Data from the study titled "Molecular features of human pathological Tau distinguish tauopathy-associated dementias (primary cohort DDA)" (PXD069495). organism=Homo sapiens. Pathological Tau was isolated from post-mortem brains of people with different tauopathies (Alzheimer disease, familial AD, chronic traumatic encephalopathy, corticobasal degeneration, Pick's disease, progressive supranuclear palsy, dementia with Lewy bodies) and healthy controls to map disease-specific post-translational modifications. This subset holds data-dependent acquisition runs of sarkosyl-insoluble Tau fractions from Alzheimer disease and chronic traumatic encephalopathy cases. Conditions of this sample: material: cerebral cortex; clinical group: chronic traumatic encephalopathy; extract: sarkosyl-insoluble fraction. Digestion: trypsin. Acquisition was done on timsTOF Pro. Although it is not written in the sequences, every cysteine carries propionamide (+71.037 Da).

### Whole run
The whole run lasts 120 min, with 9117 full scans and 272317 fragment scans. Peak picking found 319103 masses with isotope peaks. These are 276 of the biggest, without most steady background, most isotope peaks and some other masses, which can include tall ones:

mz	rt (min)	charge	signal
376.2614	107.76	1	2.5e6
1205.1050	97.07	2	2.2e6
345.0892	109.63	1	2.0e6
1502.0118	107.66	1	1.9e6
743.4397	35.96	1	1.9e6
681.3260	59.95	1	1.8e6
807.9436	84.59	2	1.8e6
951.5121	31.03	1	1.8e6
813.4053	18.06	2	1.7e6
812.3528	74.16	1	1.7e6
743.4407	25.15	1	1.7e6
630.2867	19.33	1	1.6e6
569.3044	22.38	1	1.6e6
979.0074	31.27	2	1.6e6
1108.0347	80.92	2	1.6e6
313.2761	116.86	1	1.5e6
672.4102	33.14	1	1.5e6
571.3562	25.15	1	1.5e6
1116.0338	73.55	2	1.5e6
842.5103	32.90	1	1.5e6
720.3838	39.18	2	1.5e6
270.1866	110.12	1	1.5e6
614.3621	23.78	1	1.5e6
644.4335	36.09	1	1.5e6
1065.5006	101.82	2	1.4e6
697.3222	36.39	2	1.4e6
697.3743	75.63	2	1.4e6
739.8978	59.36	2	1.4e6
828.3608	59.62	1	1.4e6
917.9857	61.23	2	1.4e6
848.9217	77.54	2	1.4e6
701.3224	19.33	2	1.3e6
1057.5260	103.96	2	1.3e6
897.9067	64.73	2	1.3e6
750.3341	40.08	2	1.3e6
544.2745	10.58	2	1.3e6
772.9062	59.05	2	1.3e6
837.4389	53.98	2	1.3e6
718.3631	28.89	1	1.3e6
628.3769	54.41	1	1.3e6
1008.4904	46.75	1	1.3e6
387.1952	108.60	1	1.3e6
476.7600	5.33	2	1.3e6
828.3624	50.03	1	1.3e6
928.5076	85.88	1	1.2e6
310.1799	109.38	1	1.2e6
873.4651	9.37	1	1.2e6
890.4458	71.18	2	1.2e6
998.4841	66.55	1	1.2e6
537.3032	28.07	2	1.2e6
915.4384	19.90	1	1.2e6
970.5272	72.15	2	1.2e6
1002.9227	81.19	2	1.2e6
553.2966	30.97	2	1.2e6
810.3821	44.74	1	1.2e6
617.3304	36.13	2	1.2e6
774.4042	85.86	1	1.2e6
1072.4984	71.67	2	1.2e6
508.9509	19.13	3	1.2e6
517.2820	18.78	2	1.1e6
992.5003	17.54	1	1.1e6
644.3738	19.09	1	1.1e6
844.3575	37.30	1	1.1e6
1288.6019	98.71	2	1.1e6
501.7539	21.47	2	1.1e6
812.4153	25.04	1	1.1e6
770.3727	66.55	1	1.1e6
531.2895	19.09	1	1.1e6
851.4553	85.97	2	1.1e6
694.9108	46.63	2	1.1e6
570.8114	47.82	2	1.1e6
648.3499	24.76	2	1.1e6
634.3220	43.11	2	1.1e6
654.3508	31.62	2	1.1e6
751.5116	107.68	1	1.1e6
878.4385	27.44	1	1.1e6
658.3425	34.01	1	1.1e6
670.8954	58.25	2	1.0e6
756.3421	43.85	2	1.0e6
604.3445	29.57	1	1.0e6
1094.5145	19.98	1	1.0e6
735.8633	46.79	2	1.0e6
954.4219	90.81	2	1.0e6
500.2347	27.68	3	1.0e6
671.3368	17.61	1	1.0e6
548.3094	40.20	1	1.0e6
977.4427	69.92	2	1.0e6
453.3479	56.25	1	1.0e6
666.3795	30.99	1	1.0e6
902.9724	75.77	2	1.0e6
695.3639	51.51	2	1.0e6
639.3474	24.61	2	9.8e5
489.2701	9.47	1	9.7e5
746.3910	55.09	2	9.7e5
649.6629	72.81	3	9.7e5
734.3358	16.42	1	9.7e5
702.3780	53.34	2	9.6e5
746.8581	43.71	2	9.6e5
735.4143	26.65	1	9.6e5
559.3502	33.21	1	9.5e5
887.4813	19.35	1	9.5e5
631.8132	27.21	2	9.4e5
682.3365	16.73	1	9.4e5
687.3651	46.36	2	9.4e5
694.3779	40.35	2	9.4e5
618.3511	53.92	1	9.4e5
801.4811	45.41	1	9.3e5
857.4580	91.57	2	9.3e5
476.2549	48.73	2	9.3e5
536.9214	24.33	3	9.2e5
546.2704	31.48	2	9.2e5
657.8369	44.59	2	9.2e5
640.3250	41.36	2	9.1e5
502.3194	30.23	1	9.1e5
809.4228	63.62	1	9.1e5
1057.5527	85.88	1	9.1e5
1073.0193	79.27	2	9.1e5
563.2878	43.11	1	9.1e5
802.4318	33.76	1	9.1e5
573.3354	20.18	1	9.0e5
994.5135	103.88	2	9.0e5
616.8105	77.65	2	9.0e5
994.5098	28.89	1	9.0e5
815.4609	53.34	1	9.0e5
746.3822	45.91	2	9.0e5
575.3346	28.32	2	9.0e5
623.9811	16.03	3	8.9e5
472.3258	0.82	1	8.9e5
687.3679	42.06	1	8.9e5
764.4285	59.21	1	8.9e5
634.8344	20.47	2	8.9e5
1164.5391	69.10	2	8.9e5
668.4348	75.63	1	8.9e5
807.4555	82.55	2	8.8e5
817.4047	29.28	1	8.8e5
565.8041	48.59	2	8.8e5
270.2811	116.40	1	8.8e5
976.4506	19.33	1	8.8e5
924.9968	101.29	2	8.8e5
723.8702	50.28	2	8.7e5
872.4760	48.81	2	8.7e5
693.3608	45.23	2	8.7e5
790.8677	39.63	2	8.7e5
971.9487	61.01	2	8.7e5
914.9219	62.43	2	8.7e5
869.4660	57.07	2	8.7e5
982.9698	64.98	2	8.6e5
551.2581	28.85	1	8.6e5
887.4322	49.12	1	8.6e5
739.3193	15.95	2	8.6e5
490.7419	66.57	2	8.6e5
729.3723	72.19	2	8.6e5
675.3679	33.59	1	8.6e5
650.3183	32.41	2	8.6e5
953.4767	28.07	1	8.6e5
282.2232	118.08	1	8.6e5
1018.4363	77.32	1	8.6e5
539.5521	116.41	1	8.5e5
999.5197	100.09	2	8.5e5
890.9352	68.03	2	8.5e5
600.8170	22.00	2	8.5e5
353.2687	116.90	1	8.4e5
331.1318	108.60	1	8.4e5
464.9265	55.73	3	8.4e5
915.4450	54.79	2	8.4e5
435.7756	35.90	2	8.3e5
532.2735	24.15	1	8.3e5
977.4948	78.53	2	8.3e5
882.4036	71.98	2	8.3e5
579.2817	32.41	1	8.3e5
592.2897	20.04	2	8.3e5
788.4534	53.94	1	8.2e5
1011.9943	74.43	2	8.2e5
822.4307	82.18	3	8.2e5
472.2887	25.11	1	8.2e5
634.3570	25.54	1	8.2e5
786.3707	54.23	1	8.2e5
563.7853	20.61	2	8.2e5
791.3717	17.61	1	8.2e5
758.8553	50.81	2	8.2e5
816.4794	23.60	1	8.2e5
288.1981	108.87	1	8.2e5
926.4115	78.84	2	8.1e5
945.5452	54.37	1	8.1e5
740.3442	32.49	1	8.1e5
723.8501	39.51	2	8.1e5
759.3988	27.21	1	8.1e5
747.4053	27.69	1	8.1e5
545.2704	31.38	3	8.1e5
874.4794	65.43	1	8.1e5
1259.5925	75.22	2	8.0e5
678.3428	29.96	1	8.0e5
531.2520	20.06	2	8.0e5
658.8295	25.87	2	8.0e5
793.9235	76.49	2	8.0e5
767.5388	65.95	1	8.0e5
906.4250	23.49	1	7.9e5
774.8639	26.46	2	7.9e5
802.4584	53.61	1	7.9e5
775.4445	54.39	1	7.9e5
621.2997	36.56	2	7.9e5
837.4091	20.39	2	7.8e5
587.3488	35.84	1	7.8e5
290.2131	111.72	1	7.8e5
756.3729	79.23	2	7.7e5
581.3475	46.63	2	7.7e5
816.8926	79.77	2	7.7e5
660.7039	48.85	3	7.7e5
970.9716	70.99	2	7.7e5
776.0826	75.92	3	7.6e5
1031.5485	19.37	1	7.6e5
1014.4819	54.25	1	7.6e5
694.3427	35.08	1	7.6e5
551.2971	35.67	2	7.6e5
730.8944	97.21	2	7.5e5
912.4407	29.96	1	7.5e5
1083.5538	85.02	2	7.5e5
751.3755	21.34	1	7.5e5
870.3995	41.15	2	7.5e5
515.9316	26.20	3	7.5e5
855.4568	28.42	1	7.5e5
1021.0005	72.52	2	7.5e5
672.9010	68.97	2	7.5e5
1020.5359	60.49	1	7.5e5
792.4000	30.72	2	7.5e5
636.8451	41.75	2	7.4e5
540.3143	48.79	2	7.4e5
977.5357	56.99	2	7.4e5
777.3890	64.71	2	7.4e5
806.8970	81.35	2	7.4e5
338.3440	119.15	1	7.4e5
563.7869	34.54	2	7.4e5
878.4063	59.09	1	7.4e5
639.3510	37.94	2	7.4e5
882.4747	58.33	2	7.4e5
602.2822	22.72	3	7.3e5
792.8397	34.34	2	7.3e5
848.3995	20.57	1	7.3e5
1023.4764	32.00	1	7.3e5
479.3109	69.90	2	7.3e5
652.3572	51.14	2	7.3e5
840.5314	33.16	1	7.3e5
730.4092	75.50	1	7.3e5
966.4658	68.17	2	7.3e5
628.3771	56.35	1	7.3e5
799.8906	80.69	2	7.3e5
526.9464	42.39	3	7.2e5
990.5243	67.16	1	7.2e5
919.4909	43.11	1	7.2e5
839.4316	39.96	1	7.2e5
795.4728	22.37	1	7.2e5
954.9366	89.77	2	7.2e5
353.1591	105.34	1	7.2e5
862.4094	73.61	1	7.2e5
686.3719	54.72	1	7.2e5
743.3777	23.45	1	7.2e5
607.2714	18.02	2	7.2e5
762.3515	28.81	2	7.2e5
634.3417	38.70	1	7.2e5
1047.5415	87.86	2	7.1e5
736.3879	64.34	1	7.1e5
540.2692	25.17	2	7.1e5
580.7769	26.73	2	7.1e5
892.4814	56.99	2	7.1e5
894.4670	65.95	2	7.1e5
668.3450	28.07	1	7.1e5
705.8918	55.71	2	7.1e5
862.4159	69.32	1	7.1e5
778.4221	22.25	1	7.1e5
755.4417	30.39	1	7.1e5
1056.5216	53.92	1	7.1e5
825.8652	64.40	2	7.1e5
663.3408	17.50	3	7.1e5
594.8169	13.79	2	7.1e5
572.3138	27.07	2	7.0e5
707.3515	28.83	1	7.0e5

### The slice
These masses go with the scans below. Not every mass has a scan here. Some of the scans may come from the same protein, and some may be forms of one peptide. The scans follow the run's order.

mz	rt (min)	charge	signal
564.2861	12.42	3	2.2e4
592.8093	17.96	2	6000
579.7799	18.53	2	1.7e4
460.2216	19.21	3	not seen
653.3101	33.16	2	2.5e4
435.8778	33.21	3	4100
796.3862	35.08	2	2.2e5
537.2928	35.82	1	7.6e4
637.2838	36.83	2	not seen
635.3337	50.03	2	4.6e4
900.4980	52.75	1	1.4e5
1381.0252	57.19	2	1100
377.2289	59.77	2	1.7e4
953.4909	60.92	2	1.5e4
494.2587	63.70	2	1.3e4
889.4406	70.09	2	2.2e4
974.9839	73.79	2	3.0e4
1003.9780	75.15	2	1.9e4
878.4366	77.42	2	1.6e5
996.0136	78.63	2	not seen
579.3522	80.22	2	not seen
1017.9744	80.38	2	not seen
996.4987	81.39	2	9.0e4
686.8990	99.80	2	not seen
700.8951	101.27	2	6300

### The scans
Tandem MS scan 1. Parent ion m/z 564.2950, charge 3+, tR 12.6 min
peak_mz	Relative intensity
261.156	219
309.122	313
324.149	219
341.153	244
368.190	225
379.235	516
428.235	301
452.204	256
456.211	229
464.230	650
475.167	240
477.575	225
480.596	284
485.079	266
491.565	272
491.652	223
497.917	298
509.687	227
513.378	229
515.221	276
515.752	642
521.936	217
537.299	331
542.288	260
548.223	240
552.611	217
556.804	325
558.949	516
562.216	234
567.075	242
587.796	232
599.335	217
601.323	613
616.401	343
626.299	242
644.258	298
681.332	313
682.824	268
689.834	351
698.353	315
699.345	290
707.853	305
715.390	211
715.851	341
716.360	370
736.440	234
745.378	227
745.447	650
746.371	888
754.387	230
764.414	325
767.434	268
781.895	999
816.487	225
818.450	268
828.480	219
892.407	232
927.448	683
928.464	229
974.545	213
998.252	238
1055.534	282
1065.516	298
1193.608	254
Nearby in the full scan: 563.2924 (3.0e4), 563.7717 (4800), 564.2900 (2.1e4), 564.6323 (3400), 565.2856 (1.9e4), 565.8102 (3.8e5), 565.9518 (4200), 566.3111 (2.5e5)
Labelled peaks: 261.16: y2; 927.45: y8; 464.23: y8(2+); 689.83: y11(2+); 746.37: y12(2+); 497.92: y12(3+); 781.90: y13(2+); 764.41: b6; 715.85: b12(2+); 456.21: y4-17; 698.35: y6-17; 452.20: int QWH
Best match: KALQWHPDKNPDNK
ID confidence: 90%

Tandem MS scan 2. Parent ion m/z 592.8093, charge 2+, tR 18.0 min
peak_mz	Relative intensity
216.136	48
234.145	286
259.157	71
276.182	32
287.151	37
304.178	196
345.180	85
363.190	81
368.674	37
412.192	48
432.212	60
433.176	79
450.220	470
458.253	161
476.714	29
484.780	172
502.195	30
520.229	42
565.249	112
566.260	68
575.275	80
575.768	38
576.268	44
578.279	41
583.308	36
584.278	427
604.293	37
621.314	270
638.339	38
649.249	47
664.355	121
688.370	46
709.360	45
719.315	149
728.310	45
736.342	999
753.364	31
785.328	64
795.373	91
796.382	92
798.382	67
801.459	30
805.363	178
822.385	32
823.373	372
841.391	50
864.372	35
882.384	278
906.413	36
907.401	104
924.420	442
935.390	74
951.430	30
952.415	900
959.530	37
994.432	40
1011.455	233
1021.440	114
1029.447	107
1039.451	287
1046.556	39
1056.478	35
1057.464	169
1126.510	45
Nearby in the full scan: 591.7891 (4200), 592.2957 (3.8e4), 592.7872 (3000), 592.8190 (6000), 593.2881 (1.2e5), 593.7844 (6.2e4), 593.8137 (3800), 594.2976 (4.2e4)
Labelled peaks: nothing assigned
Best match: no reliable match
Several fragments fit a peptide of similar m/z: RFPGYDSESK, charge 2, m/z 593.28; its peaks: 234.15: y2; 304.18: b2; 363.19: y3; 450.22: y4; 458.25: b4; 565.25: y5; 621.31: b5; 728.31: y6; 736.34: b6; 785.33: y7; 823.37: b7; 882.38: y8; 952.42: b8; 1029.45: y9; 1039.45: b9

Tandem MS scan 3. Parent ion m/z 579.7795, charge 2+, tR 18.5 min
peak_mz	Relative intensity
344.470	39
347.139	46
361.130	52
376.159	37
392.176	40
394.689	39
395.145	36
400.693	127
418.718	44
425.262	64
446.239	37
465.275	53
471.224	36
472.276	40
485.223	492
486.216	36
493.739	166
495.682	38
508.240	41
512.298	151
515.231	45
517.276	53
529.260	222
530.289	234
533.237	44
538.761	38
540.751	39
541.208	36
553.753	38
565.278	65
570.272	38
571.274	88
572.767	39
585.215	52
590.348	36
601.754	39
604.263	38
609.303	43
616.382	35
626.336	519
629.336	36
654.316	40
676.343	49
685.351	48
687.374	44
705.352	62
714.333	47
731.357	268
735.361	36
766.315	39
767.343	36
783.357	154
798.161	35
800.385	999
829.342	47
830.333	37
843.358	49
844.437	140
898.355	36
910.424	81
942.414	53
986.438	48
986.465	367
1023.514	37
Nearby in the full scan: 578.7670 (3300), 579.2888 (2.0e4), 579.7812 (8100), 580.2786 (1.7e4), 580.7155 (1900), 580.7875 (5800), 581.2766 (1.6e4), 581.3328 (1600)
Labelled peaks: 425.26: y3; 512.30: y4; 626.34: y5; 800.39: y6; 400.69: y6(2+); 986.47: y7; 493.74: y7(2+); 529.26: y8(2+); 609.30: y5-17; 783.36: y6-17; 392.18: y6-17(2+); 485.22: y7-17(2+); 571.27: parent-17(2+)
Best match: TAWCNSHLR
ID confidence: 99%

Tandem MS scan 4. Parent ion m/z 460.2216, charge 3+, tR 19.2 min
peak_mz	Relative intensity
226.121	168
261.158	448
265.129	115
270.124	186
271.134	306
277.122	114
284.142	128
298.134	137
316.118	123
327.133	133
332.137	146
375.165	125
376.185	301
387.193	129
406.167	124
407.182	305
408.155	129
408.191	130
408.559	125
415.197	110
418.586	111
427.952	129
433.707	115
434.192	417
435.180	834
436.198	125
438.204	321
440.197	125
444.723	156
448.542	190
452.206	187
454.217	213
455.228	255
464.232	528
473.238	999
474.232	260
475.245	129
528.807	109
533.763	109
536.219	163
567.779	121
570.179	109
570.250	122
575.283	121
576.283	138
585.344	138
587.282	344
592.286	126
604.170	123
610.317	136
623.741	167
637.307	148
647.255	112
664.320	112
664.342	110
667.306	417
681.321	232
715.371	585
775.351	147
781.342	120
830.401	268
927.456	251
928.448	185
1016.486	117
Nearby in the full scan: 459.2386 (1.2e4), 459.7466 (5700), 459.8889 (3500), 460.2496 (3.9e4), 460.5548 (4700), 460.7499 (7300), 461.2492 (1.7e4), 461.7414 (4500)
Compared with scan 1, the neutral mass is about 312.22 Da lighter. Shared peaks include scan 1's y2, y8 and y8(2+). Moved by the same mass: scan 1's b6 to 452.21 (b3 here).
Labelled peaks: 261.16: y2; 376.19: y3; 473.24: y4; 587.28: y5; 715.37: y6; 830.40: y7; 927.46: y8; 464.23: y8(2+); 452.21: b3; 455.23: y4-18; 570.25: y5-17; 434.19: b3-18; 435.18: b3-17; 647.26: b5-17; 775.35: b6-17; 454.22: parent-18(3+); 327.13: int NPD; 667.31: int PDKNPD
Best match: QWHPDKNPDNK
ID confidence: 99%

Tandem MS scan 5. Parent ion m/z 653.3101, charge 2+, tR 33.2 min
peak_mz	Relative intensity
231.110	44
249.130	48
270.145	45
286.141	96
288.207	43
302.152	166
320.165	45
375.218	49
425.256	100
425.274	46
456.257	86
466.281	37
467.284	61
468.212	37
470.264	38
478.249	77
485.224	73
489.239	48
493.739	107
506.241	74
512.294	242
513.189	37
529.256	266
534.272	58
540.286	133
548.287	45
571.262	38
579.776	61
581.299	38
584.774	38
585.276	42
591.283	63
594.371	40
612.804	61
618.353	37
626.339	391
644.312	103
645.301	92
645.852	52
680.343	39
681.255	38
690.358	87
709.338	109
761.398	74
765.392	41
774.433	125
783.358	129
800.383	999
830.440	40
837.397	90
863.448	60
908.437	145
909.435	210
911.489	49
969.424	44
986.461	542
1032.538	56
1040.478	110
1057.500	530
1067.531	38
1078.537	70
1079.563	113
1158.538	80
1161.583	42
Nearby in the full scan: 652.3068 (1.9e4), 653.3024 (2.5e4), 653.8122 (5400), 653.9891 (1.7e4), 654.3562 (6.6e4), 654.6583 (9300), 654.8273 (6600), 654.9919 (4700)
Compared with scan 3, the neutral mass is about 147.06 Da heavier. The peaks in common include scan 3's y3, y4, y5, y6, y7, y7(2+) and y8(2+).
Labelled peaks: 288.21: y2; 425.26: y3; 512.29: y4; 626.34: y5; 800.38: y6; 986.46: y7; 493.74: y7(2+); 1057.50: y8; 529.26: y8(2+); 1158.54: y9; 579.78: y9(2+); 320.17: b3; 506.24: b4; 783.36: y6-17; 969.42: y7-17; 485.22: y7-17(2+); 1040.48: y8-17; 571.26: y9-17(2+); 231.11: b2-18; 302.15: b3-18; 478.25: a4; 644.31: parent-18(2+); 513.19: int CNSH
Best match: FTAWCNSHLR
ID confidence: 99%

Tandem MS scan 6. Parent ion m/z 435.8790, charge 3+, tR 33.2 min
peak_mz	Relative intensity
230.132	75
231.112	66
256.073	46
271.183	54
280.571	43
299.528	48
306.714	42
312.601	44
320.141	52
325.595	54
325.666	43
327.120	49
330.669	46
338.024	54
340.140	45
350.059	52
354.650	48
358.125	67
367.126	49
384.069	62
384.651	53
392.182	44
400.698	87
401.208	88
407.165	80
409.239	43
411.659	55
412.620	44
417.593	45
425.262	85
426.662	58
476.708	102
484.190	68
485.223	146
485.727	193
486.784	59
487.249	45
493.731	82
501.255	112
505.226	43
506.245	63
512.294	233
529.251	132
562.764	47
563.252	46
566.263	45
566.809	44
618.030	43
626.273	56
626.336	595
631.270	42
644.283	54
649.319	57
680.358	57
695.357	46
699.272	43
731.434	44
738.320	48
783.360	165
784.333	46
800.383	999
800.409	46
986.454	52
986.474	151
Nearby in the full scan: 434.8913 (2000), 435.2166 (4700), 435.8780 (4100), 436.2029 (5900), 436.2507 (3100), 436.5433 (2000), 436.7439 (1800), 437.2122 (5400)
The same neutral mass as scan 5, in a different charge state and at about the same time. The peaks in common include scan 5's b4, y3, y4, y5, y6, y7, y7(2+) and y8(2+).
Labelled peaks: 425.26: y3; 512.29: y4; 626.34: y5; 800.38: y6; 400.70: y6(2+); 986.45: y7; 493.73: y7(2+); 529.25: y8(2+); 506.25: b4; 566.26: b9(2+); 783.36: y6-17; 392.18: y6-17(2+); 485.22: y7-17(2+); 231.11: b2-18
Best match: FTAWCNSHLR
ID confidence: 99%

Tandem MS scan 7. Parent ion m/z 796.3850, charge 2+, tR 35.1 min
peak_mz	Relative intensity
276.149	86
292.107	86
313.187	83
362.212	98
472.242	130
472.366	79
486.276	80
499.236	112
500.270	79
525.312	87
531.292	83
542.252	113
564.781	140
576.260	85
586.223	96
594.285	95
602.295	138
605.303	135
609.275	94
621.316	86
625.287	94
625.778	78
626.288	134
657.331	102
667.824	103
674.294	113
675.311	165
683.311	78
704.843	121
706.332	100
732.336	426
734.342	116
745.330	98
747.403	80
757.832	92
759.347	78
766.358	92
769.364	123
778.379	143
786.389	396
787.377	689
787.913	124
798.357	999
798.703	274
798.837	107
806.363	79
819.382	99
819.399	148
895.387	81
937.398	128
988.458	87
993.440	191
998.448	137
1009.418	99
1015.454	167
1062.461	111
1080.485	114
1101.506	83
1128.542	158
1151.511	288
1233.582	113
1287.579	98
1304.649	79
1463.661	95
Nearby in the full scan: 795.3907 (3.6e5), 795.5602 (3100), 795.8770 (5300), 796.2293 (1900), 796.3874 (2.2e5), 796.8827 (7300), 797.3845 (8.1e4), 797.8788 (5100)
Labelled peaks: 605.30: y5; 734.34: y6; 1463.66: y13; 732.34: y13(2+); 313.19: b3; 745.33: b7; 1101.51: b10; 1287.58: b11; 542.25: b10-18(2+); 787.38: parent-18(2+)
Best match: KPSSETDIENWASK
ID confidence: 99%

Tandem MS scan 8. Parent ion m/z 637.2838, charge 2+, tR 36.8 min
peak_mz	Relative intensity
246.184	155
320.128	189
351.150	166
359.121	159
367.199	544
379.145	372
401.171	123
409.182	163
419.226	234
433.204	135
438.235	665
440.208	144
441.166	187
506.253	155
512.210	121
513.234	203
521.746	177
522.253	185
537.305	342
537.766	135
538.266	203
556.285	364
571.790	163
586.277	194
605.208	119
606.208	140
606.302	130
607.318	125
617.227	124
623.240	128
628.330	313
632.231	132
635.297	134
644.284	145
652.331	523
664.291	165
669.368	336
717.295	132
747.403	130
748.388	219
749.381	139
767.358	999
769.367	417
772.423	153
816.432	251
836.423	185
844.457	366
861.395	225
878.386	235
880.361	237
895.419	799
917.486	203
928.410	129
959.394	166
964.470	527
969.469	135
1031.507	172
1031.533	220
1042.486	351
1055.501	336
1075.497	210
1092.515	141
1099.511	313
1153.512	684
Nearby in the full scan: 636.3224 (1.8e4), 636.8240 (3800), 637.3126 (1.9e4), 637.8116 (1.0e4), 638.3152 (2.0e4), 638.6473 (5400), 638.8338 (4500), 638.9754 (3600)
Labelled peaks: 367.20: y3; 438.24: y4; 537.31: y5; 652.33: y6; 767.36: y7; 895.42: y8; 1042.49: y9; 521.75: y9(2+); 1099.51: y10; 379.15: b3; 878.39: y8-17; 513.23: y9-17(2+); 605.21: b5-17; 351.15: a3; 359.12: int QDD; 522.25: y9(2+) 13C
Best match: CGFQDDVAYGK
ID confidence: 99%

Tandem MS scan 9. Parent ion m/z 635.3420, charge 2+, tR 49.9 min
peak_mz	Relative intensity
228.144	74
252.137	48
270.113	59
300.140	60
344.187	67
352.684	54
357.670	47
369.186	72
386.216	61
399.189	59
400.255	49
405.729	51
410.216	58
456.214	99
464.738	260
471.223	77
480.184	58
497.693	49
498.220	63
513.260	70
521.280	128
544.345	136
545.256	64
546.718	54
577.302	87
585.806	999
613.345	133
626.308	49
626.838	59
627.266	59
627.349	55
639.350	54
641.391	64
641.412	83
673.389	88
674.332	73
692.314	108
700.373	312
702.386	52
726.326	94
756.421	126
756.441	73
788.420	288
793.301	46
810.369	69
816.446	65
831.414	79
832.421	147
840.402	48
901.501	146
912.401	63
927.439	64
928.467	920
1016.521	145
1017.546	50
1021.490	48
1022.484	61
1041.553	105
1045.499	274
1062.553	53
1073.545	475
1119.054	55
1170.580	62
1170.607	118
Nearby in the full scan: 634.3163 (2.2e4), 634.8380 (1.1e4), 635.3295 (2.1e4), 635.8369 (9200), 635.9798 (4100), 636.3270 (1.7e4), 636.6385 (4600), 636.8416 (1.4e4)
Labelled peaks: 544.35: y5; 673.39: y6; 788.42: y7; 901.50: y8; 1016.52: y9; 1073.55: y10; 1170.61: y11; 585.81: y11(2+); 726.33: b7; 577.30: y11-17(2+); 498.22: int PGDID; 627.27: int PGDIDE
Best match: VPGDIDEVNALK
ID confidence: 99%
Looks chimeric with: LNIPMSQVNPR, charge 2, m/z 634.84; its peaks: 386.22: y3; 613.35: y5; 700.37: y6; 831.41: y7; 928.47: y8; 1041.55: y9

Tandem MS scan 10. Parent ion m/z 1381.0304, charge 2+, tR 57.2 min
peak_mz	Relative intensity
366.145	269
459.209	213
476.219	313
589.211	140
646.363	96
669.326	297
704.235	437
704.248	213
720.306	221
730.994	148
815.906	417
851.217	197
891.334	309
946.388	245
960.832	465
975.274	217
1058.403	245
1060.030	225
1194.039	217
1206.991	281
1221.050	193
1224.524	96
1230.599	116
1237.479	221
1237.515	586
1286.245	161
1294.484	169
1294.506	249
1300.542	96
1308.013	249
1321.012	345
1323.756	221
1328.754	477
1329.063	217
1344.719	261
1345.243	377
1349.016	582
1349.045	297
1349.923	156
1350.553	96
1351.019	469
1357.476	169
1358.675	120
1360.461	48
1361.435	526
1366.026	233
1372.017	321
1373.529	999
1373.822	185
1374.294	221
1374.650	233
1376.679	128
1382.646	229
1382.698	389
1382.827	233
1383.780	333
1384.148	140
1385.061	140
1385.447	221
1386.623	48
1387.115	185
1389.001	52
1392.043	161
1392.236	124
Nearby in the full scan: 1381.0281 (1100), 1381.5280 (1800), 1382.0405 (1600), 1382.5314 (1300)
Labelled peaks: 476.22: y3; 720.31: y5; 946.39: y7; 1294.51: y20(2+); 589.21: b4; 704.24: b5; 1360.46: b11-17; 1372.02: parent-18(2+)
Best match: [+42.0106]-MDHYDSQQTNDYM[+15.9949]QPEEDWDR
ID confidence: 30%

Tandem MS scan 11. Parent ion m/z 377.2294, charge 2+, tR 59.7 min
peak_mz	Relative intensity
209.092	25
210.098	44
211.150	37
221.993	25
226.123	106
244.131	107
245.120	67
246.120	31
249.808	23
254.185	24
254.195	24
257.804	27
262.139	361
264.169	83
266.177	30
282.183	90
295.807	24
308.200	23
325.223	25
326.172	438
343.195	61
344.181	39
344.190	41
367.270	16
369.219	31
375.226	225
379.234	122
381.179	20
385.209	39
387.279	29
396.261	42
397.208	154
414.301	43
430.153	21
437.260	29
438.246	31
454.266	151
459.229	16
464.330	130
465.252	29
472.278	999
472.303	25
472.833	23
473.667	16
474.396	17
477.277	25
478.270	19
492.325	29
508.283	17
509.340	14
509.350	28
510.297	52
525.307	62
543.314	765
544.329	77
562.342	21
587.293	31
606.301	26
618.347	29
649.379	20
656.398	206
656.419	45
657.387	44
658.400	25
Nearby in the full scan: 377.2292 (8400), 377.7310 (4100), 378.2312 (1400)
Labelled peaks: 262.14: y2; 375.23: y3; 472.28: y4; 543.31: y5; 656.40: y6; 282.18: b3; 379.23: b4; 492.33: b5; 244.13: y2-18; 454.27: y4-18; 525.31: y5-18; 264.17: b3-18; 254.19: a3; 326.17: int PLD; 397.21: int APLD
Best match: PLAPLDK
ID confidence: 98%

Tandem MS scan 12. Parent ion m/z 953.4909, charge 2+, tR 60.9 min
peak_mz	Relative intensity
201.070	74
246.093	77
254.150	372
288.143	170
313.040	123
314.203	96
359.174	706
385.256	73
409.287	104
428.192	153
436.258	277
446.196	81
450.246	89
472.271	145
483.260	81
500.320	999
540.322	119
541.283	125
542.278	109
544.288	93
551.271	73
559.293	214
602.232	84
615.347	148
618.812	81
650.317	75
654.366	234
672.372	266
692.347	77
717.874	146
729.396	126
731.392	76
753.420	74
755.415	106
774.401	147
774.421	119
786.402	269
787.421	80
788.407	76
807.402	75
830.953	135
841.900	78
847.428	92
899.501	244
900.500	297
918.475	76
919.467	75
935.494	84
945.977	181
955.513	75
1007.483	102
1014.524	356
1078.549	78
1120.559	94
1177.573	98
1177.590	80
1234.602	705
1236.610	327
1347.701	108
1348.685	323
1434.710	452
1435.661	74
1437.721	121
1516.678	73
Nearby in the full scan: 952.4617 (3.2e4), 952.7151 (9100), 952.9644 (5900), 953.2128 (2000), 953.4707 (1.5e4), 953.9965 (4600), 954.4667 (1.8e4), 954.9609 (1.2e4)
Labelled peaks: 500.32: y4; 615.35: y5; 786.40: y7; 899.50: y8; 450.25: y8(2+); 1014.52: y9; 1234.60: y11; 1347.70: y12; 1434.71: y13; 717.87: y13(2+); 774.40: y14(2+); 830.95: y15(2+); 246.09: b2; 359.17: b3; 559.29: b5; 672.37: b6; 729.40: b7; 1007.48: b9; 1120.56: b10; 1177.59: b11; 385.26: y3-18; 541.28: b5-18; 654.37: b6-18
Best match: ACLISLGYDIGNDPQKK
ID confidence: 99%

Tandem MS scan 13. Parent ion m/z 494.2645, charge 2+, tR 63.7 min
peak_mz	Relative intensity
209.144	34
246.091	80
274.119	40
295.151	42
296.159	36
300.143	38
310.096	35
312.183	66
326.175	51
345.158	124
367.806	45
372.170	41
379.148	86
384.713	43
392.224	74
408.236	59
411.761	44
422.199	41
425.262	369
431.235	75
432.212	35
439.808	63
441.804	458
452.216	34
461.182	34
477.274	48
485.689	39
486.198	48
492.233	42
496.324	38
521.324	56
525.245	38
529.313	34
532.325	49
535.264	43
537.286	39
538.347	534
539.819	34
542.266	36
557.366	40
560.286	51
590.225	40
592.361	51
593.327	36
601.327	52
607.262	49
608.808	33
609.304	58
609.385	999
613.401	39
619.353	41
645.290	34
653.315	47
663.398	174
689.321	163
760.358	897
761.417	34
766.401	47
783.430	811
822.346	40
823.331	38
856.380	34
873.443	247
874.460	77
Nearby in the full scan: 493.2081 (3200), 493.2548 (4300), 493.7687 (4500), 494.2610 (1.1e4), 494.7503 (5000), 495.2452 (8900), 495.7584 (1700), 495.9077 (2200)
Labelled peaks: 312.18: y2; 425.26: y3; 538.35: y4; 609.39: y5; 783.43: y6; 392.22: y6(2+); 379.15: b3; 295.15: y2-17; 408.24: y3-17; 521.32: y4-17; 592.36: y5-17; 766.40: y6-17; 246.09: int CA
Best match: GFCALIHR
ID confidence: 99%

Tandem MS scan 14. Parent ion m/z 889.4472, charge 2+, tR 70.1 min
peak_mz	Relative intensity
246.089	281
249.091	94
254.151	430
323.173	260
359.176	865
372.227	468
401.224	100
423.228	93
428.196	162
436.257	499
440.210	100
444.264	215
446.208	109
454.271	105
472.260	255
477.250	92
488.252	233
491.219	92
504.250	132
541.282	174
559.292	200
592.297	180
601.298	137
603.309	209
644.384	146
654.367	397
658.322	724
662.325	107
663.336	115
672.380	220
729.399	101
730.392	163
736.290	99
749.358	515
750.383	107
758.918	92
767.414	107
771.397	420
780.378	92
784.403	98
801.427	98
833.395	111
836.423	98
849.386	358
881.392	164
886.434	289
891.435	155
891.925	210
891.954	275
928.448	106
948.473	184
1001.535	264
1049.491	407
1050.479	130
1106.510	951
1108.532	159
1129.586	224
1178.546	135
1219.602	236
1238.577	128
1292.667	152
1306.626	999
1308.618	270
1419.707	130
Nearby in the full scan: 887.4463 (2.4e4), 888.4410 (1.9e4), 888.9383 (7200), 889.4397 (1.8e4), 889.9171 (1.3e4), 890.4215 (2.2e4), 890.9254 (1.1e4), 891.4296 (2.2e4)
Against scan 12, the neutral mass is about 128.09 Da lighter. The peaks in common include scan 12's b2, b3, b5, b6 and b7. Moved by the same mass: scan 12's y4 to 372.23 (y3 here), y7 to 658.32 (y6 here), y8 to 771.40 (y7 here), y9 to 886.43 (y8 here), y11 to 1106.51 (y10 here).
Labelled peaks: 372.23: y3; 601.30: y5; 658.32: y6; 771.40: y7; 886.43: y8; 1049.49: y9; 1106.51: y10; 1219.60: y11; 1306.63: y12; 1419.71: y13; 246.09: b2; 359.18: b3; 472.26: b4; 559.29: b5; 672.38: b6; 729.40: b7; 541.28: b5-18; 654.37: b6-18; 444.26: a4; 644.38: a6; 401.22: int CLI; 488.25: int CLIS
Best match: ACLISLGYDIGNDPQK
ID confidence: 99%

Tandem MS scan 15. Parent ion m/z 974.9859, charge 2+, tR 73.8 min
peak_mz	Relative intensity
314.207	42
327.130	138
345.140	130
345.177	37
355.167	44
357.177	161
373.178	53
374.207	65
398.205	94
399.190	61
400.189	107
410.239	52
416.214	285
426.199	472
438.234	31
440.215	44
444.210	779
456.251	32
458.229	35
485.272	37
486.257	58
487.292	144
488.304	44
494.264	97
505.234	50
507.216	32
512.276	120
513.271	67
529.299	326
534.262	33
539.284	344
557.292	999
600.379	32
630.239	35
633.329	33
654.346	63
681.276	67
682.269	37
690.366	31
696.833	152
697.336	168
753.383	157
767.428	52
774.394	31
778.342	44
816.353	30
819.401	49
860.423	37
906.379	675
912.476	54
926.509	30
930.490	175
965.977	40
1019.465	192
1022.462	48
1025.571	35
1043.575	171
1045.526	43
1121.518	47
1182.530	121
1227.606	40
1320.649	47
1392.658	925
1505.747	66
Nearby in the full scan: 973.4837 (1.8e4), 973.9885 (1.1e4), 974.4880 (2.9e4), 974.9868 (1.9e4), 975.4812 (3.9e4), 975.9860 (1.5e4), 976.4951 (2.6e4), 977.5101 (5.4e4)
Labelled peaks: 507.22: y4; 681.28: y5; 906.38: y7; 1019.47: y8; 1182.53: y9; 1392.66: y11; 696.83: y11(2+); 1505.75: y12; 753.38: y12(2+); 345.14: b4; 444.21: b5; 557.29: b6; 654.35: b7; 767.43: b8; 930.49: b9; 1043.58: b10; 327.13: b4-18; 426.20: b5-18; 539.28: b6-18; 912.48: b9-18; 1025.57: b10-18; 416.21: a5; 529.30: a6; 965.98: parent-18(2+); 314.21: int TVI; 374.21: int PLY; 487.29: int IPLY; 697.34: y11(2+) 13C
Best match: AGDTVIPLYIPQCGECK
ID confidence: 99%

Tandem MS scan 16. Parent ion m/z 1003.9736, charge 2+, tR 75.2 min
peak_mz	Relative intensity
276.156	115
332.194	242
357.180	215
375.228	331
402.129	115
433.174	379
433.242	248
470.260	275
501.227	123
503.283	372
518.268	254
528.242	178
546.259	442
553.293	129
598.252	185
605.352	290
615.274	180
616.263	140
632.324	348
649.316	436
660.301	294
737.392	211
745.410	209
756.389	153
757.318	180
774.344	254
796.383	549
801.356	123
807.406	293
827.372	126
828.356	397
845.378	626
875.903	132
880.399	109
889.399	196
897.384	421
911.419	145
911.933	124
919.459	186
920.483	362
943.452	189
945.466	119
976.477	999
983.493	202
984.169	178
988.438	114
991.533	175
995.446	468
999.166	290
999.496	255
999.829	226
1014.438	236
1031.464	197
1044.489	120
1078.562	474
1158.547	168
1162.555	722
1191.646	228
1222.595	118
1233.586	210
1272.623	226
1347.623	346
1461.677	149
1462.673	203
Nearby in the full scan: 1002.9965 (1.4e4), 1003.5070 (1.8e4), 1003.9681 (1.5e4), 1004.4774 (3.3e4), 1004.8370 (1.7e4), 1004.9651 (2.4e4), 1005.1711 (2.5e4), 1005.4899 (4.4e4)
Labelled peaks: 276.16: y2; 375.23: y3; 503.28: y4; 632.32: y5; 745.41: y6; 919.46: y7; 976.48: y8; 1162.56: y9; 1233.59: y10; 1347.62: y11; 1461.68: y12; 433.17: b4; 546.26: b5; 660.30: b6; 774.34: b7; 845.38: b8; 1031.46: b9; 880.40: y15-17(2+); 528.24: b5-18; 757.32: b7-17; 827.37: b8-18; 828.36: b8-17; 1014.44: b9-17; 995.45: parent-17(2+); 1462.67: y12 13C
Best match: MVSDINNAWGCLEQVEK
ID confidence: 99%
Looks chimeric with: VADALTNAVAHVDDM[+15.9949]PNALSALSDLHAHK, charge 3, m/z 1004.84; its peaks: 470.26: b5; 605.35: y5; 756.39: b8; 807.41: y7; 991.53: y9; 1078.56: y10; 1191.65: y11

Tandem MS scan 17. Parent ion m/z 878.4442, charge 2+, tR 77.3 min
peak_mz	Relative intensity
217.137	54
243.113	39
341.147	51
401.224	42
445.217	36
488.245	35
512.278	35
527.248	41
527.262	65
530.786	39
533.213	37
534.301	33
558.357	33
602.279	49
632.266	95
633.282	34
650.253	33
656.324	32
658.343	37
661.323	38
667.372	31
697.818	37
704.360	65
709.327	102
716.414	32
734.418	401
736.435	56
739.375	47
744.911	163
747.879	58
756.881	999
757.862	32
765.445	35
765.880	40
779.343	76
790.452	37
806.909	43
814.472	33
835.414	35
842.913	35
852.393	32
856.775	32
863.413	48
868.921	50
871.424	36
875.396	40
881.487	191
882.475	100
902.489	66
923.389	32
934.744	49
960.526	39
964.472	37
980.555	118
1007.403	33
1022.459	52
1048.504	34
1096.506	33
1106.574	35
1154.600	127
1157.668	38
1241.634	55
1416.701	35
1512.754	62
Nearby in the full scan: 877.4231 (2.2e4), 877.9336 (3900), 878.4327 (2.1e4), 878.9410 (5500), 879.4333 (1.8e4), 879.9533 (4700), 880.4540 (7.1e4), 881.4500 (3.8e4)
Labelled peaks: 734.42: y6; 881.49: y7; 980.56: y8; 1154.60: y9; 1241.63: y10; 1512.75: y13; 756.88: y13(2+); 602.28: b7; 875.40: b9; 1022.46: b10; 716.41: y6-18; 656.32: y11-17(2+); 747.88: y13-18(2+); 632.27: int PSSSCV
Best match: SGVPSSSCVFPTFTLR
ID confidence: 90%

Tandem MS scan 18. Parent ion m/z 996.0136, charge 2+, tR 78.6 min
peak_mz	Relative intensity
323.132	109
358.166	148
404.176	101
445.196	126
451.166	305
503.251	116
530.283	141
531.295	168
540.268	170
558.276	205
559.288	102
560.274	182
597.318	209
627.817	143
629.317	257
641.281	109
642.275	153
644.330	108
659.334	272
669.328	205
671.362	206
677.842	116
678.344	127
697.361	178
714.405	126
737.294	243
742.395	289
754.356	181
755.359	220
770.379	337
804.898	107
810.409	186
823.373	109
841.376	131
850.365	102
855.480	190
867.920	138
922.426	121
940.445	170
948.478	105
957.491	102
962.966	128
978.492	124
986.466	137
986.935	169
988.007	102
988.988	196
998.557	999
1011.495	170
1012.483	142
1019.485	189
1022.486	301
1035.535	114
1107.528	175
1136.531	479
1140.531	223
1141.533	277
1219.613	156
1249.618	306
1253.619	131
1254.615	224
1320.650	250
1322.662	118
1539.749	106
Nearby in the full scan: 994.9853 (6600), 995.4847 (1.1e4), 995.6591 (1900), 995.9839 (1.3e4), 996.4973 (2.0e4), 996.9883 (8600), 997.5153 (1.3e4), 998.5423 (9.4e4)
Labelled peaks: 1022.49: y9; 1136.53: y10; 1249.62: y11; 1320.65: y12; 558.28: b5; 671.36: b6; 742.40: b7; 855.48: b8; 540.27: b5-18; 530.28: a5; 714.41: a7
Best match: LSEEVLALNGDQTEGIFR
ID confidence: 90%

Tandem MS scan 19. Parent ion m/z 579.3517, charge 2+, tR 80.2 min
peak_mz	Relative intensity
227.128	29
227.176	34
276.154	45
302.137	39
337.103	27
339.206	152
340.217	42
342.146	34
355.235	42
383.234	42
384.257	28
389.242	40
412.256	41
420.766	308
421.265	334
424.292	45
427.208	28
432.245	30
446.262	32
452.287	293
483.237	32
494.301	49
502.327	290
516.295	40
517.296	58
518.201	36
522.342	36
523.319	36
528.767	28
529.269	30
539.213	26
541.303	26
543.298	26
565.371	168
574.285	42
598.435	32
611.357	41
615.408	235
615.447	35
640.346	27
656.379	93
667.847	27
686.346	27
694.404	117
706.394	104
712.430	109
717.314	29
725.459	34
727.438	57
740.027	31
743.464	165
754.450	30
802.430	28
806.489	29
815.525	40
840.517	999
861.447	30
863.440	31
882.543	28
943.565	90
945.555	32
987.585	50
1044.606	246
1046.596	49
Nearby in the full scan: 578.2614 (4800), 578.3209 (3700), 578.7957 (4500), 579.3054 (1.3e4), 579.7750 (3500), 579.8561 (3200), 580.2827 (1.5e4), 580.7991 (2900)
Labelled peaks: 276.15: y2; 389.24: y3; 502.33: y4; 615.41: y5; 743.46: y6; 840.52: y7; 420.77: y7(2+); 987.59: y8; 494.30: y8(2+); 1044.61: y9; 543.30: b5; 656.38: b6; 882.54: b8; 725.46: y6-18; 412.26: y7-17(2+); 227.18: int IL; 339.21: int PQI; 355.24: int QIL; 452.29: int PQIL; 565.37: int PQILL
Best match: LGFPQILLEK
ID confidence: 99%

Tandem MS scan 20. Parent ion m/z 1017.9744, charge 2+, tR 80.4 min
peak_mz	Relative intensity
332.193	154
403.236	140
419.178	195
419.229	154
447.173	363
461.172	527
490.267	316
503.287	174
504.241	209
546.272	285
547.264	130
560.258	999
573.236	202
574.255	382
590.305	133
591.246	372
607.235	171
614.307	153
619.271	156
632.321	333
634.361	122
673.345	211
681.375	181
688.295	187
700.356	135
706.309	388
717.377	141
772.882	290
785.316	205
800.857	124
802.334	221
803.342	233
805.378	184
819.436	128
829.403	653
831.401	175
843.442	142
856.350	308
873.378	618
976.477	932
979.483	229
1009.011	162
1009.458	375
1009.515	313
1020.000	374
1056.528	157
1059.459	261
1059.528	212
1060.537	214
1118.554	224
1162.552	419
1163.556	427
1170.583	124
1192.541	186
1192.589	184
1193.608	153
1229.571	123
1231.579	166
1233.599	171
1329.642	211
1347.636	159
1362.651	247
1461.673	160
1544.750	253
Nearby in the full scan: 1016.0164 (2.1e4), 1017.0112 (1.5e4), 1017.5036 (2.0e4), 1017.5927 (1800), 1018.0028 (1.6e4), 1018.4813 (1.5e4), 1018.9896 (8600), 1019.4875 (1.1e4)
Compared with scan 16, this peptide measures about 28.00 Da heavier. Shared peaks include that scan's y4, y5, y8, y9, y10, y11 and y12. Shifted by that mass: scan 16's b4 to 461.17, b5 to 574.26, b6 to 688.30, b7 to 802.33, b8 to 873.38.
Labelled peaks: 503.29: y4; 632.32: y5; 976.48: y8; 1162.55: y9; 1233.60: y10; 1347.64: y11; 1461.67: y12; 461.17: b4; 574.26: b5; 688.30: b6; 802.33: b7; 873.38: b8; 1059.46: b9; 614.31: y5-18; 1329.64: y11-18; 785.32: b7-17; 856.35: b8-17; 1009.46: parent-17(2+); 1163.56: y9 13C
Best match: [+27.9949]-MVSDINNAWGCLEQVEK
ID confidence: 65%
Also possible: MVS[+27.9949]DINNAWGCLEQVEK (confidence 20%)
Localization is not certain.

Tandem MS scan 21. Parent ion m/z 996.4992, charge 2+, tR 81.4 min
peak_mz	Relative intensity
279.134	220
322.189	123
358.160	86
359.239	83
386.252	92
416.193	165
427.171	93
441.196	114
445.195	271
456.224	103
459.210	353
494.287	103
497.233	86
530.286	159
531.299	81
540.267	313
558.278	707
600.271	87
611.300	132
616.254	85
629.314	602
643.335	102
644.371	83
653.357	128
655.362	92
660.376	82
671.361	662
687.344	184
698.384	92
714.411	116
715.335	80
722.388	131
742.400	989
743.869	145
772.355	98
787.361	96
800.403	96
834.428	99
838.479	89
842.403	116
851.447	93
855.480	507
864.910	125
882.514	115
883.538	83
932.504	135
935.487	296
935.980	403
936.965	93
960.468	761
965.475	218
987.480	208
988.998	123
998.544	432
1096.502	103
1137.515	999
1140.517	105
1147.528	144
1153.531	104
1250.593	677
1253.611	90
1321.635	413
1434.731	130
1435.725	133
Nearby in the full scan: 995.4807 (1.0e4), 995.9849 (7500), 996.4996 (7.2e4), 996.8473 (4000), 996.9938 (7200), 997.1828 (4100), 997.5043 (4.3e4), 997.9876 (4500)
Against scan 18, this peptide measures about 0.97 Da heavier. Recurring here: scan 18's b5, b6, b7 and b8. Shifted by that mass: scan 18's y10 to 1137.52, y11 to 1250.59, y12 to 1321.64.
Labelled peaks: 322.19: y2; 722.39: y6; 965.48: y8; 1137.52: y10; 1250.59: y11; 1321.64: y12; 1434.73: y13; 459.21: b4; 558.28: b5; 671.36: b6; 742.40: b7; 855.48: b8; 441.20: b4-18; 540.27: b5-18; 653.36: b6-18; 1253.61: b12-17; 530.29: a5; 987.48: parent-18(2+); 358.16: int EEV; 445.20: int SEEV; 1435.73: y13 13C
Best match: LSEEVLALN[+0.9840]GDQTEGIFR
ID confidence: 85%

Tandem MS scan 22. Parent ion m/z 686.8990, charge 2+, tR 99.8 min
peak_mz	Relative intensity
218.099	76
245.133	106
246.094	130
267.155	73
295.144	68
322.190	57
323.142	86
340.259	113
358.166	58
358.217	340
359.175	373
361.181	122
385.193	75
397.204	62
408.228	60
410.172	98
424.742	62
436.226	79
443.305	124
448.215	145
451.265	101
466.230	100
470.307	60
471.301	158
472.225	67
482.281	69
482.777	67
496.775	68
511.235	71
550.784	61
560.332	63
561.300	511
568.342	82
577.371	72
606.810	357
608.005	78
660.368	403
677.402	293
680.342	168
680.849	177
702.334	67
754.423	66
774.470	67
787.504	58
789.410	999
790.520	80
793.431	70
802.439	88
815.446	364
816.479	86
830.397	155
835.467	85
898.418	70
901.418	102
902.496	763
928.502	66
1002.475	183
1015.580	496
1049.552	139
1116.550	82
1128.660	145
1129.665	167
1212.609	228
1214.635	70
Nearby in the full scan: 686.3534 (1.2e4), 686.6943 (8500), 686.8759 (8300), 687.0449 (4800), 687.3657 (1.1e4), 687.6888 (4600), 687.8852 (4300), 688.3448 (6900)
Labelled peaks: 361.18: y3; 448.22: y4; 561.30: y5; 660.37: y6; 789.41: y7; 902.50: y8; 1015.58: y9; 1128.66: y10; 245.13: b2; 358.22: b3; 471.30: b4; 443.31: a4; 340.26: int LLL; 1129.67: y10 13C
Best match: LMLLLEVISGER
ID confidence: 99%

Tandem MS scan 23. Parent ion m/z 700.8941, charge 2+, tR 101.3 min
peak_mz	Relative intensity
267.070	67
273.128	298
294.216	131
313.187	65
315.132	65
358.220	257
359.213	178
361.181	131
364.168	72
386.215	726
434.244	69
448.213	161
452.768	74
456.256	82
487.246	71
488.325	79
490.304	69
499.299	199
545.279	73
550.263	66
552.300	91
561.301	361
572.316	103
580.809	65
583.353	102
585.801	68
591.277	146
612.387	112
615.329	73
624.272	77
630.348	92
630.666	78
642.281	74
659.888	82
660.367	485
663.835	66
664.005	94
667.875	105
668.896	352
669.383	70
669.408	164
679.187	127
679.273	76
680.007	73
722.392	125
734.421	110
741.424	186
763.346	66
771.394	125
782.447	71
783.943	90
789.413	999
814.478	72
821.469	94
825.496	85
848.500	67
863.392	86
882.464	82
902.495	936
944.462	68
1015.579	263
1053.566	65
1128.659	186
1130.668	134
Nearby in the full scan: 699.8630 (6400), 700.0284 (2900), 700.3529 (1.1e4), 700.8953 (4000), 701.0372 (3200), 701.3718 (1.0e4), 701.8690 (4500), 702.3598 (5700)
Compared with scan 22, the neutral mass is about 27.99 Da heavier. Shared peaks include scan 22's y3, y4, y5, y6, y7, y8, y9 and y10. Moved by the same mass: scan 22's b2 to 273.13, b3 to 386.22, b4 to 499.30.
Labelled peaks: 361.18: y3; 448.21: y4; 561.30: y5; 660.37: y6; 789.41: y7; 902.50: y8; 1015.58: y9; 1128.66: y10; 630.35: y11(2+); 273.13: b2; 386.22: b3; 499.30: b4; 612.39: b5; 741.42: b6; 771.39: y7-18; 358.22: a3
Best match: [+27.9949]-LMLLLEVISGER
ID confidence: 85%

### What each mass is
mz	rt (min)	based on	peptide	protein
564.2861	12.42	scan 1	KALQWHPDKNPDNK	DNAJB2
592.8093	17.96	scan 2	unknown	-
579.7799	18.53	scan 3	TAWCNSHLR	ACTN1 (or a close relative)
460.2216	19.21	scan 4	QWHPDKNPDNK	DNAJB2
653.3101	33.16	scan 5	FTAWCNSHLR	ACTN1 (or a close relative)
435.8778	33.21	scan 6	FTAWCNSHLR	ACTN1 (or a close relative)
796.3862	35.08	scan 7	KPSSETDIENWASK	ARHGAP39
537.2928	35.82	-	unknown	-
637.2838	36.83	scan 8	CGFQDDVAYGK	MYO1D
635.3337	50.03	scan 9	VPGDIDEVNALK	ARHGAP39
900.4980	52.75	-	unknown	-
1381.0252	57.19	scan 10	[+42.0106]-MDHYDSQQTNDYM[+15.9949]QPEEDWDR (only a guess)	ACTN1, if the peptide is right
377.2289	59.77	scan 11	PLAPLDK	ADH5
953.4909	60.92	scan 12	ACLISLGYDIGNDPQKK	a variant or close relative of ACTN1
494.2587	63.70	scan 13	GFCALIHR	ACTN1
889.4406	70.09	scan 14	ACLISLGYDIGNDPQK	a variant or close relative of ACTN1
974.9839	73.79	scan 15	AGDTVIPLYIPQCGECK	ADH5
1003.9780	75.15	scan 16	MVSDINNAWGCLEQVEK	ACTN1
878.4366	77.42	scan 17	SGVPSSSCVFPTFTLR	ARHGAP39
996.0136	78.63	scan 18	LSEEVLALNGDQTEGIFR	ARHGAP39
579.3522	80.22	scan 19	LGFPQILLEK	ARHGAP39
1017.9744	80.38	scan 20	[+27.9949]-MVSDINNAWGCLEQVEK (site uncertain)	ACTN1
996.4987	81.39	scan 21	LSEEVLALN[+0.9840]GDQTEGIFR	ARHGAP39
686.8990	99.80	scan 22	LMLLLEVISGER	ACTN1 (or a close relative)
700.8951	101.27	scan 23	[+27.9949]-LMLLLEVISGER	ACTN1 (or a close relative)

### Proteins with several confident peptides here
- Scans 1 and 4: 2 peptides of DnaJ homolog subfamily B member 2 (DNAJB2, P25686). These scans cover residues 26-39 of its 324 residues.
- Scans 3, 5, 6, 12, 13, 14, 16, 20, 22 and 23: 7 peptides of Alpha-actinin-1 (ACTN1, P12814) or of its close relatives. Scan 10 may belong here too.
- Scans 7, 9, 17, 18, 19 and 21: 5 peptides of Rho GTPase-activating protein 39 (ARHGAP39, Q9C0H5). These scans cover residues 625-634, 671-700 and 915-944 of its 1083 residues.
- Scans 11 and 15: 2 peptides of Alcohol dehydrogenase class-3 (ADH5, P11766). These scans cover residues 85-101 and 162-168 of its 374 residues.